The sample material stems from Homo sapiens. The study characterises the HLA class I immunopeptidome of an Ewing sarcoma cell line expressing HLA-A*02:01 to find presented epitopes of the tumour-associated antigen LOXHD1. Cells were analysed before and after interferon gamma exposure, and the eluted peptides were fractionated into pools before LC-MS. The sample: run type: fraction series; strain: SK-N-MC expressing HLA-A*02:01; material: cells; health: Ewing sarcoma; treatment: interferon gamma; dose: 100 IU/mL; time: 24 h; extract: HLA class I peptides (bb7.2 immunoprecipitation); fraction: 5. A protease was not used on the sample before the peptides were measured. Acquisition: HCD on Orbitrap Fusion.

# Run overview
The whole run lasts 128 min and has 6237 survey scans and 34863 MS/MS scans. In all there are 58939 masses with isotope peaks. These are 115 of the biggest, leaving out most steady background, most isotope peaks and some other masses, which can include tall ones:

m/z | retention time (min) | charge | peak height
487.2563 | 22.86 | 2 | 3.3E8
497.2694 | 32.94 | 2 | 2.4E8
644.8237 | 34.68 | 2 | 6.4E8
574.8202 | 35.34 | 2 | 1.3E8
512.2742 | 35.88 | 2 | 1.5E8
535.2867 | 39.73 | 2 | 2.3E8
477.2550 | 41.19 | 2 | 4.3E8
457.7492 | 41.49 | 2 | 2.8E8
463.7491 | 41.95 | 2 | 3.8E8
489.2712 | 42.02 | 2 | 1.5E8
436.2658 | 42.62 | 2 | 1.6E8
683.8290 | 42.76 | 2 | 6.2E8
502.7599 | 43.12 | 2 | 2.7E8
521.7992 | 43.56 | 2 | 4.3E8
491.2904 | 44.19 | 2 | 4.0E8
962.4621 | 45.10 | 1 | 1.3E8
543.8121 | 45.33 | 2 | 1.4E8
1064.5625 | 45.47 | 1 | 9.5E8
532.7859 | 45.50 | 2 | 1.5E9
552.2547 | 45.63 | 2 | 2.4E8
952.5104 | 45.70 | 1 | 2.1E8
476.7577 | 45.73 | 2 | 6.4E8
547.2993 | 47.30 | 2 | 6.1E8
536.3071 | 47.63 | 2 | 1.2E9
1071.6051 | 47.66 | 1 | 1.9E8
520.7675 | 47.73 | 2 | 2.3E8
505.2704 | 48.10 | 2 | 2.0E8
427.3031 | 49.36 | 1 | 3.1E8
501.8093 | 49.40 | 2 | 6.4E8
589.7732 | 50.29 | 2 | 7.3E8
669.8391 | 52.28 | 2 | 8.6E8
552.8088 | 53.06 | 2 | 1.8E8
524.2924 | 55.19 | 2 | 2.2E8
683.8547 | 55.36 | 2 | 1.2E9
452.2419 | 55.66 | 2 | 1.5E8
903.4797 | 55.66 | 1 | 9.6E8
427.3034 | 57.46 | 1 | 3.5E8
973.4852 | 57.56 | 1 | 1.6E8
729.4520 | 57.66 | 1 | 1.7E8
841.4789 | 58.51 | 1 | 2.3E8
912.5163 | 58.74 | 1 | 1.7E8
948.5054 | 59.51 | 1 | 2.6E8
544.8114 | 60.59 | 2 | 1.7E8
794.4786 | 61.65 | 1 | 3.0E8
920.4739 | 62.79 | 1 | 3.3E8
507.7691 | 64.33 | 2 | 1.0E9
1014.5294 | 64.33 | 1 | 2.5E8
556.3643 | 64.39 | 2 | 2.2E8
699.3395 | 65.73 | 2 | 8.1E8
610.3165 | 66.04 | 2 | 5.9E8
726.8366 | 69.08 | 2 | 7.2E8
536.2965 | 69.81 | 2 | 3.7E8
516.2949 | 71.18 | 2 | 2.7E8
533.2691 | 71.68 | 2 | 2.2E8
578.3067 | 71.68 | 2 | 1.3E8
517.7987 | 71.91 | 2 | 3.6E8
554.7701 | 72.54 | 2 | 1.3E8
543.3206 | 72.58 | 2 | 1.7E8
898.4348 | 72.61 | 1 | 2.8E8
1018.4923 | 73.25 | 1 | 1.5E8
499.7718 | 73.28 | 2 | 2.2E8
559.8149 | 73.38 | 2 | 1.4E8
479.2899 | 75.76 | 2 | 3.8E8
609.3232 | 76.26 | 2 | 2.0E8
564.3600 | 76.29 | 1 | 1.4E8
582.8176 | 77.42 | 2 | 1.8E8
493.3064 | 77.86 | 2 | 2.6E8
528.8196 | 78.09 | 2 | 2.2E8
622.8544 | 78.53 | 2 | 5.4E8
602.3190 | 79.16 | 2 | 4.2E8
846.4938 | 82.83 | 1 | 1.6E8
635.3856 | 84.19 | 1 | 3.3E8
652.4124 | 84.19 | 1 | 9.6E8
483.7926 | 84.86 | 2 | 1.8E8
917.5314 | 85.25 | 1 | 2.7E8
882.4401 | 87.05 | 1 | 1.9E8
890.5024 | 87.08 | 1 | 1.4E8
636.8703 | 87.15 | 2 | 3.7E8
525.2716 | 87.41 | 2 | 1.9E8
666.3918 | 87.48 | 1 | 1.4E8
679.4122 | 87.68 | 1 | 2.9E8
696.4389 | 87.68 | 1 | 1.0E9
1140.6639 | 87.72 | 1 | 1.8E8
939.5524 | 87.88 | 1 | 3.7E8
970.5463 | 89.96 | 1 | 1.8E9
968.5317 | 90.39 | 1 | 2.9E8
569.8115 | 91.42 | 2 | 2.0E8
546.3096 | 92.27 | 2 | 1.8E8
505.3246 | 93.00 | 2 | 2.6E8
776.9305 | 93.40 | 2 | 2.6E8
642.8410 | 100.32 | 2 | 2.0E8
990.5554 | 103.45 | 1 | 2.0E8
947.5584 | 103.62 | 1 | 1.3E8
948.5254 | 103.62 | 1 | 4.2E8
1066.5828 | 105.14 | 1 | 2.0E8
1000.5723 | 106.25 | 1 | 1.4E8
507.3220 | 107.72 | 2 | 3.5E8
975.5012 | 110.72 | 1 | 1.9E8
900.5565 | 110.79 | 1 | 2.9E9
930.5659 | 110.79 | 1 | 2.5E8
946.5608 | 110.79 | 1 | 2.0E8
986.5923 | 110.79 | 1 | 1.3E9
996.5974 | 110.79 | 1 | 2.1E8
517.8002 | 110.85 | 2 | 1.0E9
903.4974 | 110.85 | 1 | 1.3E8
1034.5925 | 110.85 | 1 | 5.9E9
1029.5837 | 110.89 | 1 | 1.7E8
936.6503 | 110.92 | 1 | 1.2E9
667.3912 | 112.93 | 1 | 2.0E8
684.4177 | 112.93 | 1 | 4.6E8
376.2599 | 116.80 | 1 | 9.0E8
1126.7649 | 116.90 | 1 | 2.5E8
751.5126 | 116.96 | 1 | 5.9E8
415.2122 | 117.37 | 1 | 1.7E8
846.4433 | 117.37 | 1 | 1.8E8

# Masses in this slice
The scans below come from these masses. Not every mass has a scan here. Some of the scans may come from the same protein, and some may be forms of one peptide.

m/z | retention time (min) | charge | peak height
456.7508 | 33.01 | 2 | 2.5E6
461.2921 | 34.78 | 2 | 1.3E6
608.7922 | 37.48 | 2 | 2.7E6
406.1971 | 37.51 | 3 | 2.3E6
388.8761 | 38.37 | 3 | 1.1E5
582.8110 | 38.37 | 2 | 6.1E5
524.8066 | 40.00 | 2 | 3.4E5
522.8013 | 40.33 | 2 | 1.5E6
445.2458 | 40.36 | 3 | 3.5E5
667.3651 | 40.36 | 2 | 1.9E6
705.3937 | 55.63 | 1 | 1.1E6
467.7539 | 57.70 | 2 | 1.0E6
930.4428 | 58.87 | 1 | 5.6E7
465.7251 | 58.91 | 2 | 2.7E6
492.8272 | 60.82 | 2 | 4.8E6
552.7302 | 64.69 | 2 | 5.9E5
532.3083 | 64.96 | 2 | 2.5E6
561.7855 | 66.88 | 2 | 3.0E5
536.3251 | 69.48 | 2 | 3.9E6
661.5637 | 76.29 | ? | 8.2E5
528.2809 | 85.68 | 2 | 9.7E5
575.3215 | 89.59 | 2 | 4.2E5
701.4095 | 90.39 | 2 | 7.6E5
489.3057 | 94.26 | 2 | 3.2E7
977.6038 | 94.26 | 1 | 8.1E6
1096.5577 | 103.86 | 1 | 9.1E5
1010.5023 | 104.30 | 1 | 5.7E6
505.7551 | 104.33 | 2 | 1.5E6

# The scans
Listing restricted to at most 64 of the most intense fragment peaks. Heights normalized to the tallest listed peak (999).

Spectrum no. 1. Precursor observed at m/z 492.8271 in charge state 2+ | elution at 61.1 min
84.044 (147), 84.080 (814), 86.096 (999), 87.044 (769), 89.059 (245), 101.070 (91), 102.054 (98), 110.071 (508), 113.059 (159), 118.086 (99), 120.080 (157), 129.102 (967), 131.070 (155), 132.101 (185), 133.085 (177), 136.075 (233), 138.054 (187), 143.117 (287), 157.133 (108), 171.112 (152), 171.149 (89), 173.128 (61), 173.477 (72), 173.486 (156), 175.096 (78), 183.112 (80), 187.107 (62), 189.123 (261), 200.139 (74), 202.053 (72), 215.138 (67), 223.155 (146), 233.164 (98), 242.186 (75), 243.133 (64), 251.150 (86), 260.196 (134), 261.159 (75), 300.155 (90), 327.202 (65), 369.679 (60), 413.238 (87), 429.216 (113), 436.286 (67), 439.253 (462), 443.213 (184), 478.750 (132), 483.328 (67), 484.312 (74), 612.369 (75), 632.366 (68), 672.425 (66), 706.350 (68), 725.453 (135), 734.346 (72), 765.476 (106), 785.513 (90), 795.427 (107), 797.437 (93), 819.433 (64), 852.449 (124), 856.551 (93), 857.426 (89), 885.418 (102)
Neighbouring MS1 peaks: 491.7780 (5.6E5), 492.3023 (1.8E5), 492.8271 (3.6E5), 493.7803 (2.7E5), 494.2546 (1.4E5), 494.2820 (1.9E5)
Matches:
* KAIGLEIKL - 98%
Marked peaks: [(84.044, "immonium E-H2O"), (84.080, "immonium K-NH3"), (86.096, "immonium L/I"), (102.054, "immonium E"), (132.101, "y1"), (183.112, "b2-NH3"), (200.139, "b2"), (233.164, "b5-H2O^2"), (242.186, "y2-H2O"), (260.196, "y2"), (483.328, "b5"), (484.312, "parent-NH3^2"), (612.369, "b6"), (672.425, "y6"), (725.453, "b7"), (785.513, "y7"), (856.551, "y8")]

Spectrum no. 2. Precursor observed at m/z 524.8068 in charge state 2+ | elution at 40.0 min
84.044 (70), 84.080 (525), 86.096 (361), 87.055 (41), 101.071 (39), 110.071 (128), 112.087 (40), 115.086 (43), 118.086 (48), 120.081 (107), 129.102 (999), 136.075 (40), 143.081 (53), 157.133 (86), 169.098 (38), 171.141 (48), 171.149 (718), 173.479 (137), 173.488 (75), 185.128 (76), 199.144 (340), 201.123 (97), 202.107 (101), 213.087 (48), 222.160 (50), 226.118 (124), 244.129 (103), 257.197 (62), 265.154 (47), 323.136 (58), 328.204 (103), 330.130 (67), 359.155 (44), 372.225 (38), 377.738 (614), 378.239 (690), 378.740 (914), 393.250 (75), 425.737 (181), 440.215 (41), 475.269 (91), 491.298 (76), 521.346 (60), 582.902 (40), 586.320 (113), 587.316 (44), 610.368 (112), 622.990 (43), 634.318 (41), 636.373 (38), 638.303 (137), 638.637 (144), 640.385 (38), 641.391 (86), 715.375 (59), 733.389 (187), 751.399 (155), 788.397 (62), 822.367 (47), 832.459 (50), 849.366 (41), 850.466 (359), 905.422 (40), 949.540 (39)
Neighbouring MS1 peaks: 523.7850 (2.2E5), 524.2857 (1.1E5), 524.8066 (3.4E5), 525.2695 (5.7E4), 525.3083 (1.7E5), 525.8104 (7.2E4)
Matches:
* VVVDDKKFV - 99%
Marked peaks: [(84.080, "immonium K-NH3"), (118.086, "y1"), (120.081, "immonium F"), (171.149, "a2"), (199.144, "b2"), (265.154, "y2"), (330.130, "int(VDD)"), (359.155, "int(DDK)"), (372.225, "int(DKK)"), (393.250, "y3"), (425.737, "y7^2"), (475.269, "y8^2"), (521.346, "y4"), (636.373, "y5"), (733.389, "y6-H2O"), (751.399, "y6"), (832.459, "y7-H2O"), (850.466, "y7"), (949.540, "y8")]

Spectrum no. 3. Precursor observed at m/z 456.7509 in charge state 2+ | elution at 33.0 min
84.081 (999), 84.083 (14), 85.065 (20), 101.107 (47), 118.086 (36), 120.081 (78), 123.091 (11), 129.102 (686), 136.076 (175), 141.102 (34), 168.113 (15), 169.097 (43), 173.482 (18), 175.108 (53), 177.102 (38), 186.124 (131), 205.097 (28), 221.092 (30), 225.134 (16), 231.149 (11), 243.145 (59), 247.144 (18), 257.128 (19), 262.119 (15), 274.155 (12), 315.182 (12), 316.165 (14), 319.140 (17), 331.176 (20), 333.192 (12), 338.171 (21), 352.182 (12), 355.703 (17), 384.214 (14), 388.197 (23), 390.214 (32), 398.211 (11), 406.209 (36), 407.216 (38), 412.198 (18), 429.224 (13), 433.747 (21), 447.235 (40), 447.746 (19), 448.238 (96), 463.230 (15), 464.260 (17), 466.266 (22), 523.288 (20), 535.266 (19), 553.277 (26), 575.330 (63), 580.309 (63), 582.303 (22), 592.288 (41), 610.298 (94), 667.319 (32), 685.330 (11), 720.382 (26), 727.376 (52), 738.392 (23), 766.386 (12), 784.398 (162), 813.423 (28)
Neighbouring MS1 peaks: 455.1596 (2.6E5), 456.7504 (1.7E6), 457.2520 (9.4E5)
Matches:
* KGFGGKYGV - 99%
Marked peaks: [(84.081, "immonium K-NH3"), (101.107, "a1"), (118.086, "y1"), (120.081, "immonium F"), (136.076, "immonium Y"), (168.113, "b2-H2O"), (169.097, "b2-NH3"), (175.108, "y2"), (186.124, "b2"), (243.145, "int(GGK)"), (262.119, "int(GFG)"), (315.182, "b3-H2O"), (316.165, "b3-NH3"), (319.140, "int(GFGG)"), (333.192, "b3"), (338.171, "y3"), (390.214, "b4"), (398.211, "b8^2"), (406.209, "int(GGKY)"), (429.224, "b5-H2O"), (447.235, "b5"), (447.746, "parent-H2O^2"), (448.238, "parent-NH3^2"), (466.266, "y4"), (523.288, "y5"), (575.330, "b6"), (580.309, "y6"), (720.382, "b7-H2O"), (727.376, "y7"), (738.392, "b7"), (784.398, "y8")]

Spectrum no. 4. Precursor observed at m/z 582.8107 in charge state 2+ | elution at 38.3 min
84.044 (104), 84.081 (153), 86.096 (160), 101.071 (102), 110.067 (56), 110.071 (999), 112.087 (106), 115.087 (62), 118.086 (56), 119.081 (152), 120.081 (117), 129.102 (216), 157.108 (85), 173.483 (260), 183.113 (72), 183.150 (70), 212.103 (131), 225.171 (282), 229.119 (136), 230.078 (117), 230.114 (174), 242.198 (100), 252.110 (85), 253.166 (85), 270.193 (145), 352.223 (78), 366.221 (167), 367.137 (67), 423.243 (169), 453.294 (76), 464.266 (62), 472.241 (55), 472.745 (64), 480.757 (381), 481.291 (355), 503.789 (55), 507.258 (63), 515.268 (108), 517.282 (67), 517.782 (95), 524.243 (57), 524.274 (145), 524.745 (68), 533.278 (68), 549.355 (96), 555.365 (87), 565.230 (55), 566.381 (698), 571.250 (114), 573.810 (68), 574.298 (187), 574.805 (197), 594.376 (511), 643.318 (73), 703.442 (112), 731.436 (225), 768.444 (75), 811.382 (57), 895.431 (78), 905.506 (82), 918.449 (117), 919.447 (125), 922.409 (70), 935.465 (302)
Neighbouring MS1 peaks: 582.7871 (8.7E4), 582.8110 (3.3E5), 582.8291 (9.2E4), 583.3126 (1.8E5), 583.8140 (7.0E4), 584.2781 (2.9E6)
Matches:
* RLPNLHNDSV - 99%
Marked peaks: [(86.096, "immonium L/I"), (110.071, "immonium H"), (112.087, "immonium R-NH3"), (118.086, "y1"), (212.103, "int(PN)"), (230.078, "int(ND)"), (242.198, "a2"), (252.110, "int(HN)"), (253.166, "b2-NH3"), (270.193, "b2"), (366.221, "b6^2"), (367.137, "int(HND)"), (423.243, "b7^2"), (453.294, "a4"), (464.266, "b4-NH3"), (472.241, "b8-NH3^2"), (472.745, "b8-NH3^2 13C"), (480.757, "b8^2"), (481.291, "b4"), (515.268, "b9-H2O^2"), (524.274, "b9^2"), (566.381, "a5"), (571.250, "y5"), (573.810, "parent-H2O^2"), (574.298, "parent-NH3^2"), (574.805, "parent-NH3^2 13C"), (594.376, "b5"), (703.442, "a6"), (731.436, "b6"), (895.431, "y8")]

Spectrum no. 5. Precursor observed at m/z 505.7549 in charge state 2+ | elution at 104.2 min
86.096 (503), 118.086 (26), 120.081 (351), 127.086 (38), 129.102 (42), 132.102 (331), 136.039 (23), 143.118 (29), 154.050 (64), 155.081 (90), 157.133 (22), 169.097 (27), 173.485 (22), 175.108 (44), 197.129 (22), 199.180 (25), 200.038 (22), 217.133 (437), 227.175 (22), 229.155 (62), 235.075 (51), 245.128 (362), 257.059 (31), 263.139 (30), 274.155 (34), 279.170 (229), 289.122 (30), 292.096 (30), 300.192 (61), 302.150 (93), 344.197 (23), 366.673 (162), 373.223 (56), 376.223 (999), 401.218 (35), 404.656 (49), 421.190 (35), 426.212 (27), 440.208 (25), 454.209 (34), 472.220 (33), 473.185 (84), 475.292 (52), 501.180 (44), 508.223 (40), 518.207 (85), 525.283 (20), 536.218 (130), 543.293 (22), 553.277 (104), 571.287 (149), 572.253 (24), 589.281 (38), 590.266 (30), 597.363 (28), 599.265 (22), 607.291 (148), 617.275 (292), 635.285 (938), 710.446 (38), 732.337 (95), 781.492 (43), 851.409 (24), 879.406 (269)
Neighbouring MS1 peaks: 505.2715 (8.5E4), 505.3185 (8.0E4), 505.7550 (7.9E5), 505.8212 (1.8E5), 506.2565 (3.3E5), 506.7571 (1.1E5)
Matches:
* SM[Oxidation]GPFVPFI - 99%
Marked peaks: [(86.096, "immonium L/I"), (120.081, "immonium F"), (127.086, "int(GP-CO)"), (132.102, "y1"), (155.081, "int(GP)"), (197.129, "int(VP)"), (217.133, "int(PF-CO)"), (235.075, "b2"), (245.128, "int(PF)"), (279.170, "y2"), (292.096, "b3"), (302.150, "int(GPF)"), (344.197, "int(PFV)"), (376.223, "y3"), (401.218, "int(GPFV)"), (472.220, "b5-CH4SO"), (475.292, "y4"), (508.223, "a5"), (518.207, "b5-H2O"), (536.218, "b5"), (571.287, "b6-CH4SO"), (607.291, "a6"), (617.275, "b6-H2O"), (635.285, "b6"), (732.337, "b7"), (851.409, "a8"), (879.406, "b8")]

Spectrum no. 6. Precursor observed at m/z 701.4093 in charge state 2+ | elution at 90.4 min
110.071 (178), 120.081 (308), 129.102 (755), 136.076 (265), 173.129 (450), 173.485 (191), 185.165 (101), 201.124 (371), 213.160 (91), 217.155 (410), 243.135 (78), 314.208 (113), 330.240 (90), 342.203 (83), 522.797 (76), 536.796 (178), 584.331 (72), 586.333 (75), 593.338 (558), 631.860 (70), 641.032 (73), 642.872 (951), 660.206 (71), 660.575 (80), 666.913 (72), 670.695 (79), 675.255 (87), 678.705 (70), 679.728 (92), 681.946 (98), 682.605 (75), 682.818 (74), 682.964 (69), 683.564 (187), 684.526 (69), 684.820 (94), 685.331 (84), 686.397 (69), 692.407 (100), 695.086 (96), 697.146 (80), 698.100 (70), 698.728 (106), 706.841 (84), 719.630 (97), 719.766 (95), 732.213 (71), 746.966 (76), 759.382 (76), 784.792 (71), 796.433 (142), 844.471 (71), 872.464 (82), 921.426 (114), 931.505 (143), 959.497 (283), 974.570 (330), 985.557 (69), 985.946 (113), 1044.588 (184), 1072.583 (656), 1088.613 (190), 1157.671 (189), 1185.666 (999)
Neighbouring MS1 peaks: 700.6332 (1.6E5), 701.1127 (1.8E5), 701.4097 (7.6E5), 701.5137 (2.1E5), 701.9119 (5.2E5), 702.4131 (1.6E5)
Matches:
* SLINPDRYIIVV - 99%
Marked peaks: [(136.076, "immonium Y"), (173.129, "a2"), (185.165, "int(IV-CO)"), (201.124, "b2"), (213.160, "int(IV)"), (217.155, "y2"), (314.208, "b3"), (330.240, "y3"), (536.796, "b9^2"), (584.331, "b10-H2O^2"), (593.338, "b10^2"), (642.872, "b11^2"), (692.407, "parent-H2O^2"), (796.433, "b7"), (931.505, "a8"), (959.497, "b8"), (974.570, "y8"), (1044.588, "a9"), (1072.583, "b9"), (1088.613, "y9"), (1157.671, "a10"), (1185.666, "b10")]

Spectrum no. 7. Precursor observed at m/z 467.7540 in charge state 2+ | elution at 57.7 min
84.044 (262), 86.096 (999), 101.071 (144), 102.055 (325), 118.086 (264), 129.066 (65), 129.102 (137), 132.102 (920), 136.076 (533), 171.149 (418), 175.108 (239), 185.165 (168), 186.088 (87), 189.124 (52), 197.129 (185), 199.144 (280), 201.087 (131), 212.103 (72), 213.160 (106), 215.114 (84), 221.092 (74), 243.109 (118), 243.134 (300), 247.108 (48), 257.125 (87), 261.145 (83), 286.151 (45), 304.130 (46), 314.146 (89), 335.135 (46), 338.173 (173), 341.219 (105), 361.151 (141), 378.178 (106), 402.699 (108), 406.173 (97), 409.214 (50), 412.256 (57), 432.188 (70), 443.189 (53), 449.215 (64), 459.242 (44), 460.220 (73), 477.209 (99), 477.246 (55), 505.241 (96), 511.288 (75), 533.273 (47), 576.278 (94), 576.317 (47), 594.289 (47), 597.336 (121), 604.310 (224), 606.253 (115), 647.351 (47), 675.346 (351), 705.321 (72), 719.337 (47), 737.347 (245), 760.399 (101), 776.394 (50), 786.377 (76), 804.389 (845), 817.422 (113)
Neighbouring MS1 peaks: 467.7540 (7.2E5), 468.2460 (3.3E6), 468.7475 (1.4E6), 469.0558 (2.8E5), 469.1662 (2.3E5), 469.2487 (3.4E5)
Matches:
* VLQAGQYGV - 99%
Marked peaks: [(84.044, "immonium Q-NH3"), (86.096, "immonium L/I"), (101.071, "immonium Q"), (118.086, "y1"), (136.076, "immonium Y"), (175.108, "y2"), (185.165, "a2"), (213.160, "b2"), (257.125, "int(QAG)"), (338.173, "y3"), (341.219, "b3"), (406.173, "int(GQYG)"), (412.256, "b4"), (459.242, "parent-NH3^2"), (594.289, "y6"), (597.336, "b6"), (705.321, "y7-NH3"), (760.399, "b7"), (817.422, "b8")]

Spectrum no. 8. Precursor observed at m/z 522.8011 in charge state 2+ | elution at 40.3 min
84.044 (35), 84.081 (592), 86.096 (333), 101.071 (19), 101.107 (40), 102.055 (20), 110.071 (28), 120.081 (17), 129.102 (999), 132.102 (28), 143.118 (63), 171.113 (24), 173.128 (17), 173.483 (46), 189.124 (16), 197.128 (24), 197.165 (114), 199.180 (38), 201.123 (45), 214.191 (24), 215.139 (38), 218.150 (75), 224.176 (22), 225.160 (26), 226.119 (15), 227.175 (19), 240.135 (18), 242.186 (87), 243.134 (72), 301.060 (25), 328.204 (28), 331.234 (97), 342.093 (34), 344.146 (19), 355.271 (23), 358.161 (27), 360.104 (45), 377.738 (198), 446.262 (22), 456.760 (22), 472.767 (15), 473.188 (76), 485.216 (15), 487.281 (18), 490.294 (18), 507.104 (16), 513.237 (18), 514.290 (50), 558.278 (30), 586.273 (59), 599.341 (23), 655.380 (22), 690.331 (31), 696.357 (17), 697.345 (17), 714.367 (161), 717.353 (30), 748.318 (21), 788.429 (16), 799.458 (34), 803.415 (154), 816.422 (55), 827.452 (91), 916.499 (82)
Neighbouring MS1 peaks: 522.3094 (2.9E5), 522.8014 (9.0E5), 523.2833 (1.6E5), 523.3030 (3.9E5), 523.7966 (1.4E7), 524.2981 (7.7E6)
Matches:
* KILEDDLKA - 99%
Marked peaks: [(84.044, "immonium E-H2O"), (84.081, "immonium K-NH3"), (86.096, "immonium L/I"), (101.107, "a1"), (102.055, "immonium E"), (201.123, "y2-NH3"), (214.191, "a2"), (218.150, "y2"), (224.176, "b2-H2O"), (225.160, "b2-NH3"), (242.186, "b2"), (331.234, "y3"), (342.093, "int(EDD-H2O)"), (344.146, "int(DDL)"), (355.271, "b3"), (358.161, "int(LED)"), (360.104, "int(EDD)"), (446.262, "y4"), (473.188, "int(LEDD)"), (514.290, "parent-NH3^2"), (599.341, "b5"), (690.331, "y6"), (696.357, "b6-H2O"), (697.345, "b6-NH3"), (714.367, "b6"), (799.458, "a7"), (803.415, "y7"), (827.452, "b7"), (916.499, "y8")]

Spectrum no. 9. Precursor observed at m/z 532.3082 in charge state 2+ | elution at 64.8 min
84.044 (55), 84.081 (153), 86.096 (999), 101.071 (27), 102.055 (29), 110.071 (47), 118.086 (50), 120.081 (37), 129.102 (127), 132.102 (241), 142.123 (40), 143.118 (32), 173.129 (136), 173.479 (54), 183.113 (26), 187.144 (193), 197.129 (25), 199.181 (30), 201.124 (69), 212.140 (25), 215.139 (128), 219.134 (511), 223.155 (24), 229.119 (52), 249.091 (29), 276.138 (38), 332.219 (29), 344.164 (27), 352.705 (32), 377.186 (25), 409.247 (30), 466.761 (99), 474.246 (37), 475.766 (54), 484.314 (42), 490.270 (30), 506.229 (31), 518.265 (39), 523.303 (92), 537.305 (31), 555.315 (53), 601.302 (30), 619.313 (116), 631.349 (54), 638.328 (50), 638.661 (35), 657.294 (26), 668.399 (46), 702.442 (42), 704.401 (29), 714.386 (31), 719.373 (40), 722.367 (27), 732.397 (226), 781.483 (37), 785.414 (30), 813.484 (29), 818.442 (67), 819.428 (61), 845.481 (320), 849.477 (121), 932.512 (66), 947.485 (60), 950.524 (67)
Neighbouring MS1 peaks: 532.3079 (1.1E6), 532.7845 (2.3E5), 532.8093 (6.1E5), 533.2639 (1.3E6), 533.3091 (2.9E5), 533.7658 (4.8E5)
Matches:
* ITM[Oxidation]KELISL - 99%
Marked peaks: [(84.044, "immonium E-H2O"), (84.081, "immonium K-NH3"), (86.096, "immonium L/I"), (102.055, "immonium E"), (132.102, "y1"), (187.144, "a2"), (197.129, "b2-H2O"), (201.124, "y2-H2O"), (215.139, "b2"), (219.134, "y2"), (249.091, "int(TM[Oxidation])"), (276.138, "int(M[Oxidation]K)"), (332.219, "y3"), (344.164, "b3-H2O"), (377.186, "int(TM[Oxidation]K)"), (466.761, "b8^2"), (475.766, "y8^2"), (484.314, "int(KELI)"), (490.270, "b4"), (506.229, "int(TM[Oxidation]KE)"), (518.265, "int(M[Oxidation]KEL)"), (523.303, "parent-H2O^2"), (555.315, "b5-CH4SO"), (601.302, "b5-H2O"), (619.313, "b5"), (668.399, "b6-CH4SO"), (702.442, "y6"), (704.401, "a6"), (714.386, "b6-H2O"), (732.397, "b6"), (781.483, "b7-CH4SO"), (845.481, "b7"), (849.477, "y7"), (932.512, "b8"), (950.524, "y8")]

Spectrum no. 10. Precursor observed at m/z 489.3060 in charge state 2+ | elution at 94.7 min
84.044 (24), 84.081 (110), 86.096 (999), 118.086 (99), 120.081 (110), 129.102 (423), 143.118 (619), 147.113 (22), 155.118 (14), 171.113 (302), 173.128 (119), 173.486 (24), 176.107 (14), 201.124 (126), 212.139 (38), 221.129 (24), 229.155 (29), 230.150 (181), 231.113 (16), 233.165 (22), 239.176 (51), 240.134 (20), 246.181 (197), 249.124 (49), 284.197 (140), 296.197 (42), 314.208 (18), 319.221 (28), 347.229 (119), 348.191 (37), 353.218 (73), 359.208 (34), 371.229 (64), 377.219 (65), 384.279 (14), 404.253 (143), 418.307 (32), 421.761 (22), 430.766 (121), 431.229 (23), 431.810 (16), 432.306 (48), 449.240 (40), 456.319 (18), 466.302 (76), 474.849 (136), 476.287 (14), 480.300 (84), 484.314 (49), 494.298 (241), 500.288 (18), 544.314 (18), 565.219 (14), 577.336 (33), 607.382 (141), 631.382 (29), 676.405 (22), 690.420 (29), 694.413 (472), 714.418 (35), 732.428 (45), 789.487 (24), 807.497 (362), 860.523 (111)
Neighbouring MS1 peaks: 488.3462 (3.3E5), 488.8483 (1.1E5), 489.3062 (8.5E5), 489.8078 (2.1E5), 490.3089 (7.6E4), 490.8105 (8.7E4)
Matches:
* GLLSIFTKV - 99%
Marked peaks: [(84.081, "immonium K-NH3"), (86.096, "immonium L/I"), (118.086, "y1"), (120.081, "immonium F"), (143.118, "a2"), (171.113, "b2"), (173.128, "int(LS-CO)"), (201.124, "int(LS)"), (212.139, "int(TK-H2O)"), (221.129, "int(FT-CO)"), (229.155, "y2-NH3"), (230.150, "int(TK)"), (231.113, "int(FT-H2O)"), (246.181, "y2"), (249.124, "int(FT)"), (284.197, "b3"), (296.197, "int(LLS-H2O)"), (314.208, "int(LLS)"), (347.229, "y3"), (348.191, "int(SIF)"), (353.218, "b4-H2O"), (359.208, "int(FTK-H2O)"), (371.229, "b4"), (377.219, "int(FTK)"), (404.253, "y7^2"), (421.761, "b8-H2O^2"), (430.766, "b8^2"), (449.240, "int(SIFT)"), (456.319, "a5"), (466.302, "b5-H2O"), (476.287, "y4-H2O"), (480.300, "parent-H2O^2"), (484.314, "b5"), (494.298, "y4"), (607.382, "y5"), (631.382, "b6"), (676.405, "y6-H2O"), (694.413, "y6"), (714.418, "b7-H2O"), (732.428, "b7"), (789.487, "y7-H2O"), (807.497, "y7"), (860.523, "b8")]

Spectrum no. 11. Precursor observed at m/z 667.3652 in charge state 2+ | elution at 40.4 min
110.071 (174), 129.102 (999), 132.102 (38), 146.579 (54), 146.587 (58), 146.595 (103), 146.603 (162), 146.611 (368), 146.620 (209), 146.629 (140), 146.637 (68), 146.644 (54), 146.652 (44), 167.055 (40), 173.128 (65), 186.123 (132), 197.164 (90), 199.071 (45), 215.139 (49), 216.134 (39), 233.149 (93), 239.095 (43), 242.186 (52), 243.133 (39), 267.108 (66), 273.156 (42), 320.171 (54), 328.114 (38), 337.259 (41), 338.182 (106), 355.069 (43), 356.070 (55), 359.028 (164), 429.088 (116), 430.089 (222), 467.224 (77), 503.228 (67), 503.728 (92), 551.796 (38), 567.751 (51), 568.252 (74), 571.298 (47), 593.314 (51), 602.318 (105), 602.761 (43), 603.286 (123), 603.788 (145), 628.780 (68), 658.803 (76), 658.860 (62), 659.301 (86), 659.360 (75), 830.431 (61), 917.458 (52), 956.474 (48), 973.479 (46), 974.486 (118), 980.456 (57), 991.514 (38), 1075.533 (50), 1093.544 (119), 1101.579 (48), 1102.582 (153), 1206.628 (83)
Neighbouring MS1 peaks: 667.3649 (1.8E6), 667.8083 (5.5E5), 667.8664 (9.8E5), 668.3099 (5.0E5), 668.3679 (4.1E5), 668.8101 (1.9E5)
Matches:
* KLLEDTESGKTL - 90%
Marked peaks: [(132.102, "y1"), (215.139, "y2-H2O"), (233.149, "y2"), (242.186, "b2"), (337.259, "b3-H2O"), (973.479, "b9"), (1101.579, "b10")]

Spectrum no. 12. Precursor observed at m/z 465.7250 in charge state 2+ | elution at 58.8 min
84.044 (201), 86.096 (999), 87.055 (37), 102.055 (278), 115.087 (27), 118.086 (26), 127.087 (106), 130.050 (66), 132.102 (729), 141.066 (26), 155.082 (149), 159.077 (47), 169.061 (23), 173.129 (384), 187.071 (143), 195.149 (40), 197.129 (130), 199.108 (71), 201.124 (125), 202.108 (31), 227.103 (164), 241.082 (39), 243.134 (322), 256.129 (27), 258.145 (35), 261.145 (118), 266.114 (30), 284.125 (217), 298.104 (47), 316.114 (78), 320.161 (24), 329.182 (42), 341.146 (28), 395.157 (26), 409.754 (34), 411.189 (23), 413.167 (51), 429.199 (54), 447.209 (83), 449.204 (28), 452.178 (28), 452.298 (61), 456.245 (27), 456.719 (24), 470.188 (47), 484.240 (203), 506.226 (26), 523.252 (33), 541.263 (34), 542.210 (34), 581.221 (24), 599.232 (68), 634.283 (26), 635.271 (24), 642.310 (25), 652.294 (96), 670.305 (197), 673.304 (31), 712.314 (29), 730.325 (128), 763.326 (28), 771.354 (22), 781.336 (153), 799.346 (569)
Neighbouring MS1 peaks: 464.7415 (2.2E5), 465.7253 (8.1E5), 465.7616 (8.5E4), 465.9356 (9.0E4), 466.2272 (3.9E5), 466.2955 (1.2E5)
Matches:
* SLGPEGEEL - 99%
Marked peaks: [(84.044, "immonium E-H2O"), (86.096, "immonium L/I"), (102.055, "immonium E"), (127.087, "int(GP-CO)"), (132.102, "y1"), (155.082, "int(GP)"), (159.077, "int(EG-CO)"), (169.061, "int(EG-H2O)"), (173.129, "a2"), (187.071, "int(EG)"), (199.108, "int(PE-CO)"), (201.124, "b2"), (227.103, "int(PE)"), (243.134, "y2-H2O"), (258.145, "b3"), (261.145, "y2"), (266.114, "int(GPE-H2O)"), (284.125, "int(GPE)"), (298.104, "int(EGE-H2O)"), (316.114, "int(EGE)"), (341.146, "int(GPEG)"), (413.167, "int(PEGE)"), (429.199, "y4-H2O"), (447.209, "y4"), (456.245, "a5"), (456.719, "parent-H2O^2"), (484.240, "b5"), (523.252, "b6-H2O"), (541.263, "b6"), (542.210, "int(PEGEE)"), (642.310, "a7"), (652.294, "b7-H2O"), (670.305, "b7"), (673.304, "y6"), (712.314, "y7-H2O"), (730.325, "y7"), (771.354, "a8"), (781.336, "b8-H2O"), (799.346, "b8")]

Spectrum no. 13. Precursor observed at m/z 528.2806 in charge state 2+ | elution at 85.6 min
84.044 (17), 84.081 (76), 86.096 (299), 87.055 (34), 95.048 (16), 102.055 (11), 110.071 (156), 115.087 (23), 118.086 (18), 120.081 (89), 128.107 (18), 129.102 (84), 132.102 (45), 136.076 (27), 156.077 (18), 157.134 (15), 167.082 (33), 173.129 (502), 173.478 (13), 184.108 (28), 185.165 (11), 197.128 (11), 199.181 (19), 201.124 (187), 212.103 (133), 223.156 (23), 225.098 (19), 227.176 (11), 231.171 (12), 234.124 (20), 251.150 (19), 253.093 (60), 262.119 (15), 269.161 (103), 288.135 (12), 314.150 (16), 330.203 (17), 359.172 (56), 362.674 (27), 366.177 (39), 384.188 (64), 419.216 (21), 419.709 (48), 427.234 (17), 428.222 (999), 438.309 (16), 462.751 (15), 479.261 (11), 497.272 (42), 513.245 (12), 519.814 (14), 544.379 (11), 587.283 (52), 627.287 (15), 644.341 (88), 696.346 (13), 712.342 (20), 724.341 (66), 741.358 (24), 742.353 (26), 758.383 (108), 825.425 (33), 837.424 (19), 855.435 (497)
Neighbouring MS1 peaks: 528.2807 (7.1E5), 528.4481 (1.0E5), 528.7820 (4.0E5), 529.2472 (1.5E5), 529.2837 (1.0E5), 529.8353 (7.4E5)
Matches:
* SLPNFLDHI - 99%
Marked peaks: [(86.096, "immonium L/I"), (87.055, "immonium N"), (110.071, "immonium H"), (120.081, "immonium F"), (132.102, "y1"), (173.129, "a2"), (184.108, "int(PN-CO)"), (201.124, "b2"), (212.103, "int(PN)"), (225.098, "int(DH-CO)"), (234.124, "int(NF-CO)"), (251.150, "y2-H2O"), (253.093, "int(DH)"), (262.119, "int(NF)"), (269.161, "y2"), (359.172, "int(PNF)"), (366.177, "y3-H2O"), (384.188, "y3"), (419.216, "y7-H2O^2"), (419.709, "y7-NH3^2"), (428.222, "y7^2"), (479.261, "y4-H2O"), (497.272, "y4"), (513.245, "int(FLDH)"), (587.283, "int(PNFLD)"), (644.341, "y5"), (724.341, "int(PNFLDH)"), (741.358, "y6-NH3"), (758.383, "y6"), (837.424, "y7-H2O"), (855.435, "y7")]

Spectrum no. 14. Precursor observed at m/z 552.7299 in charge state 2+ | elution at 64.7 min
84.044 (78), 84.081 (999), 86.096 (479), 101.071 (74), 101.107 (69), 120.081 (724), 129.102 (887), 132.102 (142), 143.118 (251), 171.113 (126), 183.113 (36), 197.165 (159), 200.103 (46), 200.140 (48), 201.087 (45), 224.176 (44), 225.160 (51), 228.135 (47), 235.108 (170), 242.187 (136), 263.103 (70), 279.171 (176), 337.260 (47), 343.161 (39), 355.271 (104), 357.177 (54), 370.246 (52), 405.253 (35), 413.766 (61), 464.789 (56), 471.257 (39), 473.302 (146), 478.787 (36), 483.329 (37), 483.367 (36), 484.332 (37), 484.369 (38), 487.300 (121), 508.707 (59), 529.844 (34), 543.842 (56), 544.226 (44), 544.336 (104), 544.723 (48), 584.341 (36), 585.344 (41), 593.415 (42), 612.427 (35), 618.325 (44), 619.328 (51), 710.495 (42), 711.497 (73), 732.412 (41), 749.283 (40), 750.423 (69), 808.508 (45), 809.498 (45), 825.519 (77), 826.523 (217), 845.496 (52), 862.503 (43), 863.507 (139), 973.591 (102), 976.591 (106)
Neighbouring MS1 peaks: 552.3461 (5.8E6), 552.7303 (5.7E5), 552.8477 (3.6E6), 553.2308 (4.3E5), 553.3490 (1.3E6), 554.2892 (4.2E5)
Matches: unassigned

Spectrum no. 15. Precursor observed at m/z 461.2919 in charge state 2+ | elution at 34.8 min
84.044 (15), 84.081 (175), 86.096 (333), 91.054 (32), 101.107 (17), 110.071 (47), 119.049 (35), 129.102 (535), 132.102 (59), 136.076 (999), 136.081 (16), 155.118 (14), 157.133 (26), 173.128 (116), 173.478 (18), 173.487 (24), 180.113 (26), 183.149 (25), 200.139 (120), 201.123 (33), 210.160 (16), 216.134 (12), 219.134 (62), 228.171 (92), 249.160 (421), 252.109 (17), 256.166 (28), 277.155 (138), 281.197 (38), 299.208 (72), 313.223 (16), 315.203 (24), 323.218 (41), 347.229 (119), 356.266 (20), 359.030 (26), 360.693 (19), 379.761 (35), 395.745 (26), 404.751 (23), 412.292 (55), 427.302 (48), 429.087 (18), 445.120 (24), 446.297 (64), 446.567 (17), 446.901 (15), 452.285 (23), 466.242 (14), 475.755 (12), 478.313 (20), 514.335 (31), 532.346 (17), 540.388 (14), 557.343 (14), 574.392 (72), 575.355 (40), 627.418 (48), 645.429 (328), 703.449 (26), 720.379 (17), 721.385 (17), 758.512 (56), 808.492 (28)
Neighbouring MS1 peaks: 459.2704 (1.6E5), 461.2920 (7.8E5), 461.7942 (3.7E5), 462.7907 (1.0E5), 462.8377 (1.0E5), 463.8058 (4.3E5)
Matches:
* YLAKVKSL - 99%
Marked peaks: [(84.081, "immonium K-NH3"), (86.096, "immonium L/I"), (101.107, "immonium K"), (132.102, "y1"), (136.076, "immonium Y"), (200.139, "int(AK)"), (201.123, "y2-H2O"), (216.134, "int(KS)"), (219.134, "y2"), (228.171, "int(KV)"), (249.160, "a2"), (277.155, "b2"), (299.208, "int(AKV)"), (313.223, "int(LAK)"), (315.203, "int(VKS)"), (323.218, "y6^2"), (347.229, "y3"), (356.266, "int(KVK)"), (379.761, "y7^2"), (395.745, "b7^2"), (412.292, "int(LAKV)"), (427.302, "int(AKVK)"), (446.297, "y4"), (452.285, "parent-H2O^2"), (557.343, "b5-H2O"), (574.392, "y5"), (575.355, "b5"), (627.418, "y6-H2O"), (645.429, "y6"), (703.449, "b6"), (758.512, "y7")]

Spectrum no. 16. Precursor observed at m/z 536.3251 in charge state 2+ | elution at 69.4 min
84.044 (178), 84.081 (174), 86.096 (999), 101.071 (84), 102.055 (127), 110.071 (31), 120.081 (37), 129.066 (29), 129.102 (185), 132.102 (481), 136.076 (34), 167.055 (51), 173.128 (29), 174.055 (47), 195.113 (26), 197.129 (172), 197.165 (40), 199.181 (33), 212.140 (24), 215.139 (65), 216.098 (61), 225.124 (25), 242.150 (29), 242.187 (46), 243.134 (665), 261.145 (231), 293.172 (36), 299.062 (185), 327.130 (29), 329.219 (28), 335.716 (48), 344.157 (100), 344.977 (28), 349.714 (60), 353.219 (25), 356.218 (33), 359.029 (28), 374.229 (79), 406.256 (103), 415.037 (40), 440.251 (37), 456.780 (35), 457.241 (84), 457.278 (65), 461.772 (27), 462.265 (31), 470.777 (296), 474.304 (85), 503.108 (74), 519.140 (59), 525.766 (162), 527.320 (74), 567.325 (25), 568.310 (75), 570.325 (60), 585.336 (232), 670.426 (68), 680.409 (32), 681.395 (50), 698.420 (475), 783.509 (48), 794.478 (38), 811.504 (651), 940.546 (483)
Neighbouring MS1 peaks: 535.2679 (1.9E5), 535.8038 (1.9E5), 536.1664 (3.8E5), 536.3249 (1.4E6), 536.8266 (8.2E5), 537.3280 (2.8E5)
Matches:
* KLSQQILEL - 99%
Marked peaks: [(84.044, "immonium E-H2O"), (84.081, "immonium K-NH3"), (86.096, "immonium L/I"), (101.071, "immonium Q"), (102.055, "immonium E"), (132.102, "y1"), (216.098, "int(SQ)"), (242.150, "int(QI)"), (242.187, "b2"), (243.134, "y2-H2O"), (261.145, "y2"), (293.172, "b5^2"), (329.219, "b3"), (344.157, "int(SQQ)"), (349.714, "b6^2"), (356.218, "y3-H2O"), (374.229, "y3"), (406.256, "b7^2"), (440.251, "b4-NH3"), (457.241, "int(LSQQ)"), (457.278, "b4"), (461.772, "b8-H2O^2"), (462.265, "b8-NH3^2"), (470.777, "b8^2"), (527.320, "parent-H2O^2"), (567.325, "b5-H2O"), (568.310, "b5-NH3"), (585.336, "b5"), (670.426, "a6"), (680.409, "b6-H2O"), (681.395, "b6-NH3"), (698.420, "b6"), (783.509, "a7"), (794.478, "b7-NH3"), (811.504, "b7"), (940.546, "b8")]

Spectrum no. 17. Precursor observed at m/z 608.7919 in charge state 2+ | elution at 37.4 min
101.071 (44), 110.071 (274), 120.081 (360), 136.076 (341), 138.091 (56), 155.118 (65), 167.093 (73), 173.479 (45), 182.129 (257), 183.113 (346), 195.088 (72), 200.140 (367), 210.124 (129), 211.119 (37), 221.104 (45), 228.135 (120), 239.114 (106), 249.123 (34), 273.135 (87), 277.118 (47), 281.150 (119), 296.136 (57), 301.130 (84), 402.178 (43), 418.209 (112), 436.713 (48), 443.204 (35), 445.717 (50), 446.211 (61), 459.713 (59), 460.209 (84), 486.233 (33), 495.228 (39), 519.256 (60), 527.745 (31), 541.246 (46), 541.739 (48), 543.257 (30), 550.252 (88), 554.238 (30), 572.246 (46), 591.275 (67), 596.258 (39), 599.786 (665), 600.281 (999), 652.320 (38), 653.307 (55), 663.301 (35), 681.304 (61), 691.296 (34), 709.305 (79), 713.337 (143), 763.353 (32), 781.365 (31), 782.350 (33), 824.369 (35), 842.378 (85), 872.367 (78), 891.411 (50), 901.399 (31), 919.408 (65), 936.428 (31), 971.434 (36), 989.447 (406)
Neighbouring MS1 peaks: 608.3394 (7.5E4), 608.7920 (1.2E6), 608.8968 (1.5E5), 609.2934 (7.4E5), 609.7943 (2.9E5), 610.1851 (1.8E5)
Matches:
* QVFEGHTHYV - 99%
Marked peaks: [(101.071, "a1"), (110.071, "immonium H"), (120.081, "immonium F"), (136.076, "immonium Y"), (167.093, "int(GH-CO)"), (195.088, "int(GH)"), (200.140, "a2"), (210.124, "b2-H2O"), (211.119, "int(HT-CO)"), (221.104, "int(HT-H2O)"), (228.135, "b2"), (239.114, "int(HT)"), (249.123, "int(FE-CO)"), (273.135, "int(HY-CO)"), (277.118, "int(FE)"), (281.150, "y2"), (296.136, "int(GHT)"), (301.130, "int(HY)"), (402.178, "int(THY)"), (418.209, "y3"), (459.713, "b8-H2O^2"), (460.209, "b8-NH3^2"), (486.233, "b4-H2O"), (495.228, "y8^2"), (519.256, "y4"), (541.246, "b9-H2O^2"), (541.739, "b9-NH3^2"), (543.257, "b5-H2O"), (550.252, "b9^2"), (599.786, "parent-H2O^2"), (600.281, "parent-NH3^2"), (681.304, "b6-NH3"), (713.337, "y6"), (781.365, "b7-H2O"), (782.350, "b7-NH3"), (824.369, "y7-H2O"), (842.378, "y7"), (919.408, "b8-NH3"), (936.428, "b8"), (971.434, "y8-H2O"), (989.447, "y8")]

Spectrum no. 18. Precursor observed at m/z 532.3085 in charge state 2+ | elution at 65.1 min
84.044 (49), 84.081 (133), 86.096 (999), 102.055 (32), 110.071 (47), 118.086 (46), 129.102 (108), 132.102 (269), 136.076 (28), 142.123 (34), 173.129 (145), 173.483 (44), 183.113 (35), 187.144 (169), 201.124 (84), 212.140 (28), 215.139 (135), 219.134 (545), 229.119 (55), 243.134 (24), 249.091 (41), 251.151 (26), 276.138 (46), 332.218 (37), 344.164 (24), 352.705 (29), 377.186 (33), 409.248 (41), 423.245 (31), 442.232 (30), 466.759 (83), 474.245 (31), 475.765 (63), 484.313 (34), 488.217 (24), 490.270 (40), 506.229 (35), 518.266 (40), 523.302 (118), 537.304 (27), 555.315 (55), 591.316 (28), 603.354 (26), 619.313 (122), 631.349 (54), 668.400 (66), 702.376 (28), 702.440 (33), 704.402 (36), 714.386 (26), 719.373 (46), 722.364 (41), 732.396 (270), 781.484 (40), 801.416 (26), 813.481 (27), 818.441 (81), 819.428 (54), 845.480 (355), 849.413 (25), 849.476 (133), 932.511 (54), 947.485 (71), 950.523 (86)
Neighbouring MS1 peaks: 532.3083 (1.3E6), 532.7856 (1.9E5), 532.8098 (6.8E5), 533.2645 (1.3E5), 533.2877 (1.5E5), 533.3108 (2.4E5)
Same precursor as scan 9 and at about the same time. Shared peaks include scan 9's b8^2, y1, y2, y3, y6, y7, y8 and y8^2.
Matches:
* ITM[Oxidation]KELISL - 99%
Marked peaks: [(84.044, "immonium E-H2O"), (84.081, "immonium K-NH3"), (86.096, "immonium L/I"), (102.055, "immonium E"), (132.102, "y1"), (187.144, "a2"), (201.124, "y2-H2O"), (215.139, "b2"), (219.134, "y2"), (243.134, "int(EL)"), (249.091, "int(TM[Oxidation])"), (276.138, "int(M[Oxidation]K)"), (332.218, "y3"), (344.164, "b3-H2O"), (377.186, "int(TM[Oxidation]K)"), (423.245, "b7^2"), (466.759, "b8^2"), (475.765, "y8^2"), (484.313, "int(KELI)"), (490.270, "b4"), (506.229, "int(TM[Oxidation]KE)"), (518.266, "int(M[Oxidation]KEL)"), (523.302, "parent-H2O^2"), (555.315, "b5-CH4SO"), (591.316, "a5"), (619.313, "b5"), (668.400, "b6-CH4SO"), (702.440, "y6"), (704.402, "a6"), (714.386, "b6-H2O"), (732.396, "b6"), (781.484, "b7-CH4SO"), (845.480, "b7"), (849.476, "y7"), (932.511, "b8"), (950.523, "y8")]

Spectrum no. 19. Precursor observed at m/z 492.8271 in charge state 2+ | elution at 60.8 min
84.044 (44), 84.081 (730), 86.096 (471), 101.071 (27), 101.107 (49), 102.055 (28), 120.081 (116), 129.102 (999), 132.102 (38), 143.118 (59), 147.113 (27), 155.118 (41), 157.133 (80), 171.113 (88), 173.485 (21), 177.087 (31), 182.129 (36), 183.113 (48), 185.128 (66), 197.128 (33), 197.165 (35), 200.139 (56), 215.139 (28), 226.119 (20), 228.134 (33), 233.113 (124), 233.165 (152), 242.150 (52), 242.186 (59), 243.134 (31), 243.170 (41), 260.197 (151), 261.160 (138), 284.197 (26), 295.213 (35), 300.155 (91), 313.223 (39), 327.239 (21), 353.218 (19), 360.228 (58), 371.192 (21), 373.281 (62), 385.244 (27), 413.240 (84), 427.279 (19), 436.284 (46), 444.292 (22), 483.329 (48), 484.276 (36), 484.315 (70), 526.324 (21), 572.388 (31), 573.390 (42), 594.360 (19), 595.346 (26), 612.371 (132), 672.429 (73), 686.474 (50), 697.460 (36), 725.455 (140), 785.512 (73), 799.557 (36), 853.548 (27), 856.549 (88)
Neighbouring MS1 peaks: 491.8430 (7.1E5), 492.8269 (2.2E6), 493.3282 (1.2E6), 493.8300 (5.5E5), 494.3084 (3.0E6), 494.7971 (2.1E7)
The same precursor as scan 1 and at about the same time. Recurring here: scan 1's b5, b6, b7, y1, y2, y6, y7 and y8.
Matches:
* KAIGLEIKL - 99%
Marked peaks: [(84.044, "immonium E-H2O"), (84.081, "immonium K-NH3"), (86.096, "immonium L/I"), (101.107, "a1"), (102.055, "immonium E"), (132.102, "y1"), (182.129, "b2-H2O"), (183.113, "b2-NH3"), (200.139, "b2"), (233.165, "b5-H2O^2"), (242.150, "int(AIG)"), (242.186, "y2-H2O"), (243.170, "y2-NH3"), (260.197, "y2"), (284.197, "int(IGL)"), (295.213, "b3-H2O"), (300.155, "int(GLE)"), (313.223, "b3"), (353.218, "b4-NH3"), (373.281, "y3"), (413.240, "int(IGLE)"), (427.279, "b8^2"), (483.329, "b5"), (484.315, "parent-NH3^2"), (594.360, "b6-H2O"), (595.346, "b6-NH3"), (612.371, "b6"), (672.429, "y6"), (697.460, "a7"), (725.455, "b7"), (785.512, "y7"), (853.548, "b8"), (856.549, "y8")]

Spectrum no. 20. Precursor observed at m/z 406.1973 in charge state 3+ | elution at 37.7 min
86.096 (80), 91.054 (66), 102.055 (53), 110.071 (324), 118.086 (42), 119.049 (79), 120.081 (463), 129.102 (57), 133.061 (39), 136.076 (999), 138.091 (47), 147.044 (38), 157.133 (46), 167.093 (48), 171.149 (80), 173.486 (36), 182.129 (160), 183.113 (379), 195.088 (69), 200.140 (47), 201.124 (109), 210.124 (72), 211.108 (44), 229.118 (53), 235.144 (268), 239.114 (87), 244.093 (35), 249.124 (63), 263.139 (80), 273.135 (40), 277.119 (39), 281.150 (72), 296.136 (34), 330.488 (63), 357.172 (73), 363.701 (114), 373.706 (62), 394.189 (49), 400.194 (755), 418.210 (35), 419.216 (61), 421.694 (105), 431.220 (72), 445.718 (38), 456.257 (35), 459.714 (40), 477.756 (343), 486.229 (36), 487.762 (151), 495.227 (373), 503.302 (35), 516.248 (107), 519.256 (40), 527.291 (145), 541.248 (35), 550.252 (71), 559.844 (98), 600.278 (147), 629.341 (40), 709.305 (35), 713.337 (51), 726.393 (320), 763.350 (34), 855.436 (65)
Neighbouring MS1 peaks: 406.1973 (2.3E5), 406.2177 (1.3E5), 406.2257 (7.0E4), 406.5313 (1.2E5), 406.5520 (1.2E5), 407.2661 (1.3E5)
Same neutral mass as scan 17, in a different charge state and at about the same time. Shared peaks include scan 17's b9^2, y2, y3, y4, y6 and y8^2.
Matches:
* QVFEGHTHYV - 99%
Marked peaks: [(102.055, "immonium E"), (110.071, "immonium H"), (118.086, "y1"), (120.081, "immonium F"), (136.076, "immonium Y"), (167.093, "int(GH-CO)"), (195.088, "int(GH)"), (200.140, "a2"), (210.124, "b2-H2O"), (211.108, "b2-NH3"), (239.114, "int(HT)"), (249.124, "int(FE-CO)"), (263.139, "y2-H2O"), (277.119, "int(FE)"), (281.150, "y2"), (296.136, "int(GHT)"), (330.488, "y8^3"), (357.172, "y6^2"), (400.194, "b7^2"), (418.210, "y3"), (421.694, "y7^2"), (459.714, "b8-H2O^2"), (495.227, "y8^2"), (519.256, "y4"), (541.248, "b9-H2O^2"), (550.252, "b9^2"), (713.337, "y6")]

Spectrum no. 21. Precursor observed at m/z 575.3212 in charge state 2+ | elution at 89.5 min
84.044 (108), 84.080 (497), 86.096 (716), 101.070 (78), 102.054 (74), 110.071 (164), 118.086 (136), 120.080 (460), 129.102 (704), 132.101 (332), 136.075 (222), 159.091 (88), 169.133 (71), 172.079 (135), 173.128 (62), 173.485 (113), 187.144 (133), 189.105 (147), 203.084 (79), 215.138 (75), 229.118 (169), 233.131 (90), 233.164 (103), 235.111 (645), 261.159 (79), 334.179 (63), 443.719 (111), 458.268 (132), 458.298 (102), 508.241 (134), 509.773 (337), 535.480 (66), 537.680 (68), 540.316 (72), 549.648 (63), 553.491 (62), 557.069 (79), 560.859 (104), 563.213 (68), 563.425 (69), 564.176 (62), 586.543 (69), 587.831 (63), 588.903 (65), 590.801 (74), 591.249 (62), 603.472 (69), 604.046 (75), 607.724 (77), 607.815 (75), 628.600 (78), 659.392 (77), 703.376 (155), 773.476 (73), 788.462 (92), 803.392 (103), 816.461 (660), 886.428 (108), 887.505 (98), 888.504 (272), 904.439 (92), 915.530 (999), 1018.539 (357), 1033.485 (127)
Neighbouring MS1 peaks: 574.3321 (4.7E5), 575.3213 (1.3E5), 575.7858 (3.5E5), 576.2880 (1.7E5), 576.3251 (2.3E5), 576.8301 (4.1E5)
Matches:
* KLFADAGLVCI - 90%
Marked peaks: [(84.080, "immonium K-NH3"), (86.096, "immonium L/I"), (120.080, "immonium F"), (132.101, "y1"), (203.084, "int(VC)"), (233.164, "int(LF-CO)"), (235.111, "y2"), (261.159, "int(LF)"), (334.179, "y3"), (458.268, "b9^2"), (509.773, "b10^2"), (703.376, "b7"), (788.462, "a8"), (816.461, "b8"), (915.530, "b9"), (1018.539, "b10")]

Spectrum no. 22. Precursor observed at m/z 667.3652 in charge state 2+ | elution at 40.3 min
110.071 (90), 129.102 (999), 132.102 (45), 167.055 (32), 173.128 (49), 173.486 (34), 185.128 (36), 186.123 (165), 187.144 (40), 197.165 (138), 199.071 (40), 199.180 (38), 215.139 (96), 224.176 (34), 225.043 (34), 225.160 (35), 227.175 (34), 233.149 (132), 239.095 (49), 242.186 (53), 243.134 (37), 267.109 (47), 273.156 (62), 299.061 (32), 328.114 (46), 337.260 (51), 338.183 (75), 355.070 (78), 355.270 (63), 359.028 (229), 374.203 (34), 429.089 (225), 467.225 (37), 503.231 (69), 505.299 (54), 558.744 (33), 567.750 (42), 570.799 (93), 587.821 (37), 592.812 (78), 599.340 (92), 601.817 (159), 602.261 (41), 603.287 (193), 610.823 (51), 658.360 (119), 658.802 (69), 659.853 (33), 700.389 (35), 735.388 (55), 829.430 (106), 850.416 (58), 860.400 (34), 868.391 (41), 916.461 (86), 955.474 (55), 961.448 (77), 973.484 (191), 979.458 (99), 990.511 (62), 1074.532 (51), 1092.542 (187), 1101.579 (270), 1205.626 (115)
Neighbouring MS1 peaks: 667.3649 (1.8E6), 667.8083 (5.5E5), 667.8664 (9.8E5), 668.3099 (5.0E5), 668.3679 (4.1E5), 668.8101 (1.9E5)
Same precursor as scan 11 and at about the same time. The peaks in common include scan 11's b2, b9, b10, y1 and y2.
Matches:
* KLLEDTESGKTL - 99%
Marked peaks: [(132.102, "y1"), (186.123, "int(GK)"), (199.180, "int(LL-CO)"), (215.139, "y2-H2O"), (224.176, "b2-H2O"), (225.160, "b2-NH3"), (227.175, "int(LL)"), (233.149, "y2"), (242.186, "b2"), (243.134, "int(LE)"), (273.156, "int(SGK)"), (337.260, "b3-H2O"), (355.270, "b3"), (374.203, "int(SGKT)"), (505.299, "y5"), (592.812, "b11-H2O^2"), (599.340, "b5"), (601.817, "b11^2"), (658.360, "parent-H2O^2"), (700.389, "b6"), (735.388, "y7"), (829.430, "b7"), (850.416, "y8"), (916.461, "b8"), (955.474, "b9-H2O"), (961.448, "y9-H2O"), (973.484, "b9"), (979.458, "y9"), (1074.532, "y10-H2O"), (1092.542, "y10"), (1101.579, "b10"), (1205.626, "y11")]

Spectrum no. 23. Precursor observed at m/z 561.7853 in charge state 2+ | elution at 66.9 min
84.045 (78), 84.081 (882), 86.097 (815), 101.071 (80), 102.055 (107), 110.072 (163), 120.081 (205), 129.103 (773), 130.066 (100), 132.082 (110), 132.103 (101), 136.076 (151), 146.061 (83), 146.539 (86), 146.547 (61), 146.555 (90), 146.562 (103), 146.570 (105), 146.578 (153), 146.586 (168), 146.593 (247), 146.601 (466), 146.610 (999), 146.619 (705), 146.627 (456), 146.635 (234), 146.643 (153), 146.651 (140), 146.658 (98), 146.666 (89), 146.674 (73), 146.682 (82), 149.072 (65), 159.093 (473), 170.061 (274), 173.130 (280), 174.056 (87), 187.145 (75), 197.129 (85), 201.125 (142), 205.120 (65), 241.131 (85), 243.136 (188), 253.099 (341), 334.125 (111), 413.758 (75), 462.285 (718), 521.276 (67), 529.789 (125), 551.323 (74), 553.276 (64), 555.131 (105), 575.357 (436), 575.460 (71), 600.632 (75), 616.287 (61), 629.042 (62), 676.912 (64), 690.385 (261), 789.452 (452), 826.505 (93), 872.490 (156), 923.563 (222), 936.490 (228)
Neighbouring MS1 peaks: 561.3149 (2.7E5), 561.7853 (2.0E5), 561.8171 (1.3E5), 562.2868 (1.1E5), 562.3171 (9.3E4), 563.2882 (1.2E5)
Matches:
* WM[Oxidation]VDTRISV - 99%
Marked peaks: [(86.097, "immonium L/I"), (159.093, "immonium W"), (205.120, "y2"), (334.125, "b2"), (529.789, "parent-CH4SO^2"), (553.276, "parent-NH3^2"), (575.357, "y5"), (690.385, "y6"), (789.452, "y7"), (872.490, "y8-CH4SO"), (936.490, "y8")]

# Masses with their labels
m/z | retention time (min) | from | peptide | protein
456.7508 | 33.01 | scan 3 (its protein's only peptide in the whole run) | KGFGGKYGV | CTTN (or a close relative) (rests on one peptide)
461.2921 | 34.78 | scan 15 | YLAKVKSL | DNMT1
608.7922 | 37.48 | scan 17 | QVFEGHTHYV | COPB2
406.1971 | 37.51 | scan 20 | QVFEGHTHYV | COPB2
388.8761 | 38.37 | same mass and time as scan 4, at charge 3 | RLPNLHNDSV | CABIN1
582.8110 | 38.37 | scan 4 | RLPNLHNDSV | CABIN1
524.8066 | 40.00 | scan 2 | VVVDDKKFV | DNMT1
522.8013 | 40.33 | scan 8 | KILEDDLKA | ABCE1
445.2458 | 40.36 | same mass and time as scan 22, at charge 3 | KLLEDTESGKTL | CABIN1
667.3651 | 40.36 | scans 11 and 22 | KLLEDTESGKTL | CABIN1
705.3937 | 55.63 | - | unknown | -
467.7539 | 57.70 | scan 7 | VLQAGQYGV | DNMT1
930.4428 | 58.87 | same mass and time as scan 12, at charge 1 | SLGPEGEEL | CABIN1
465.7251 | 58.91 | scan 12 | SLGPEGEEL | CABIN1
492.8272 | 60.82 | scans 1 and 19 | KAIGLEIKL | DNMT1
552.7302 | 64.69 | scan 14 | unknown | -
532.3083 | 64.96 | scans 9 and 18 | ITM[Oxidation]KELISL | THADA
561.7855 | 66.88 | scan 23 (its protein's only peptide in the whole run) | WM[Oxidation]VDTRISV | ABTB2 (rests on one peptide)
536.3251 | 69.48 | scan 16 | KLSQQILEL | TENT2
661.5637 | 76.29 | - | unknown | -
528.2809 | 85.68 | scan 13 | SLPNFLDHI | KDM3B
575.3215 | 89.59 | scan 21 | KLFADAGLVCI | PAPSS1 (or a close relative)
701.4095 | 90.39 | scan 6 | SLINPDRYIIVV | ABCE1
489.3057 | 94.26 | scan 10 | GLLSIFTKV | THADA
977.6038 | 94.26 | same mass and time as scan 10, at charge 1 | GLLSIFTKV | THADA
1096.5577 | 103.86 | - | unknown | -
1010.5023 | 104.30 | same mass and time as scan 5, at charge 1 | SM[Oxidation]GPFVPFI | THADA
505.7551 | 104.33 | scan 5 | SM[Oxidation]GPFVPFI | THADA

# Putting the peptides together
- Scans 1, 2, 7, 15 and 19: 4 peptides of DNA (cytosine-5)-methyltransferase 1 (DNMT1, P26358). These scans cover residues 78-85, 1298-1306, 1343-1351 and 1586-1594 of its 1616 residues.
- Scans 4, 11, 12 and 22: 3 peptides of Calcineurin-binding protein cabin-1 (CABIN1, Q9Y6J0). These scans cover residues 665-674, 1848-1859 and 2010-2018 of its 2220 residues.
- Scans 5, 9, 10 and 18: 3 peptides of tRNA (32-2'-O)-methyltransferase regulator THADA (THADA, Q6YHU6). These scans cover residues 229-237, 1186-1194 and 1343-1351 of its 1953 residues.
- Scans 6 and 8: 2 peptides of ATP-binding cassette sub-family E member 1 (ABCE1, P61221). These scans cover residues 158-166 and 261-272 of its 599 residues.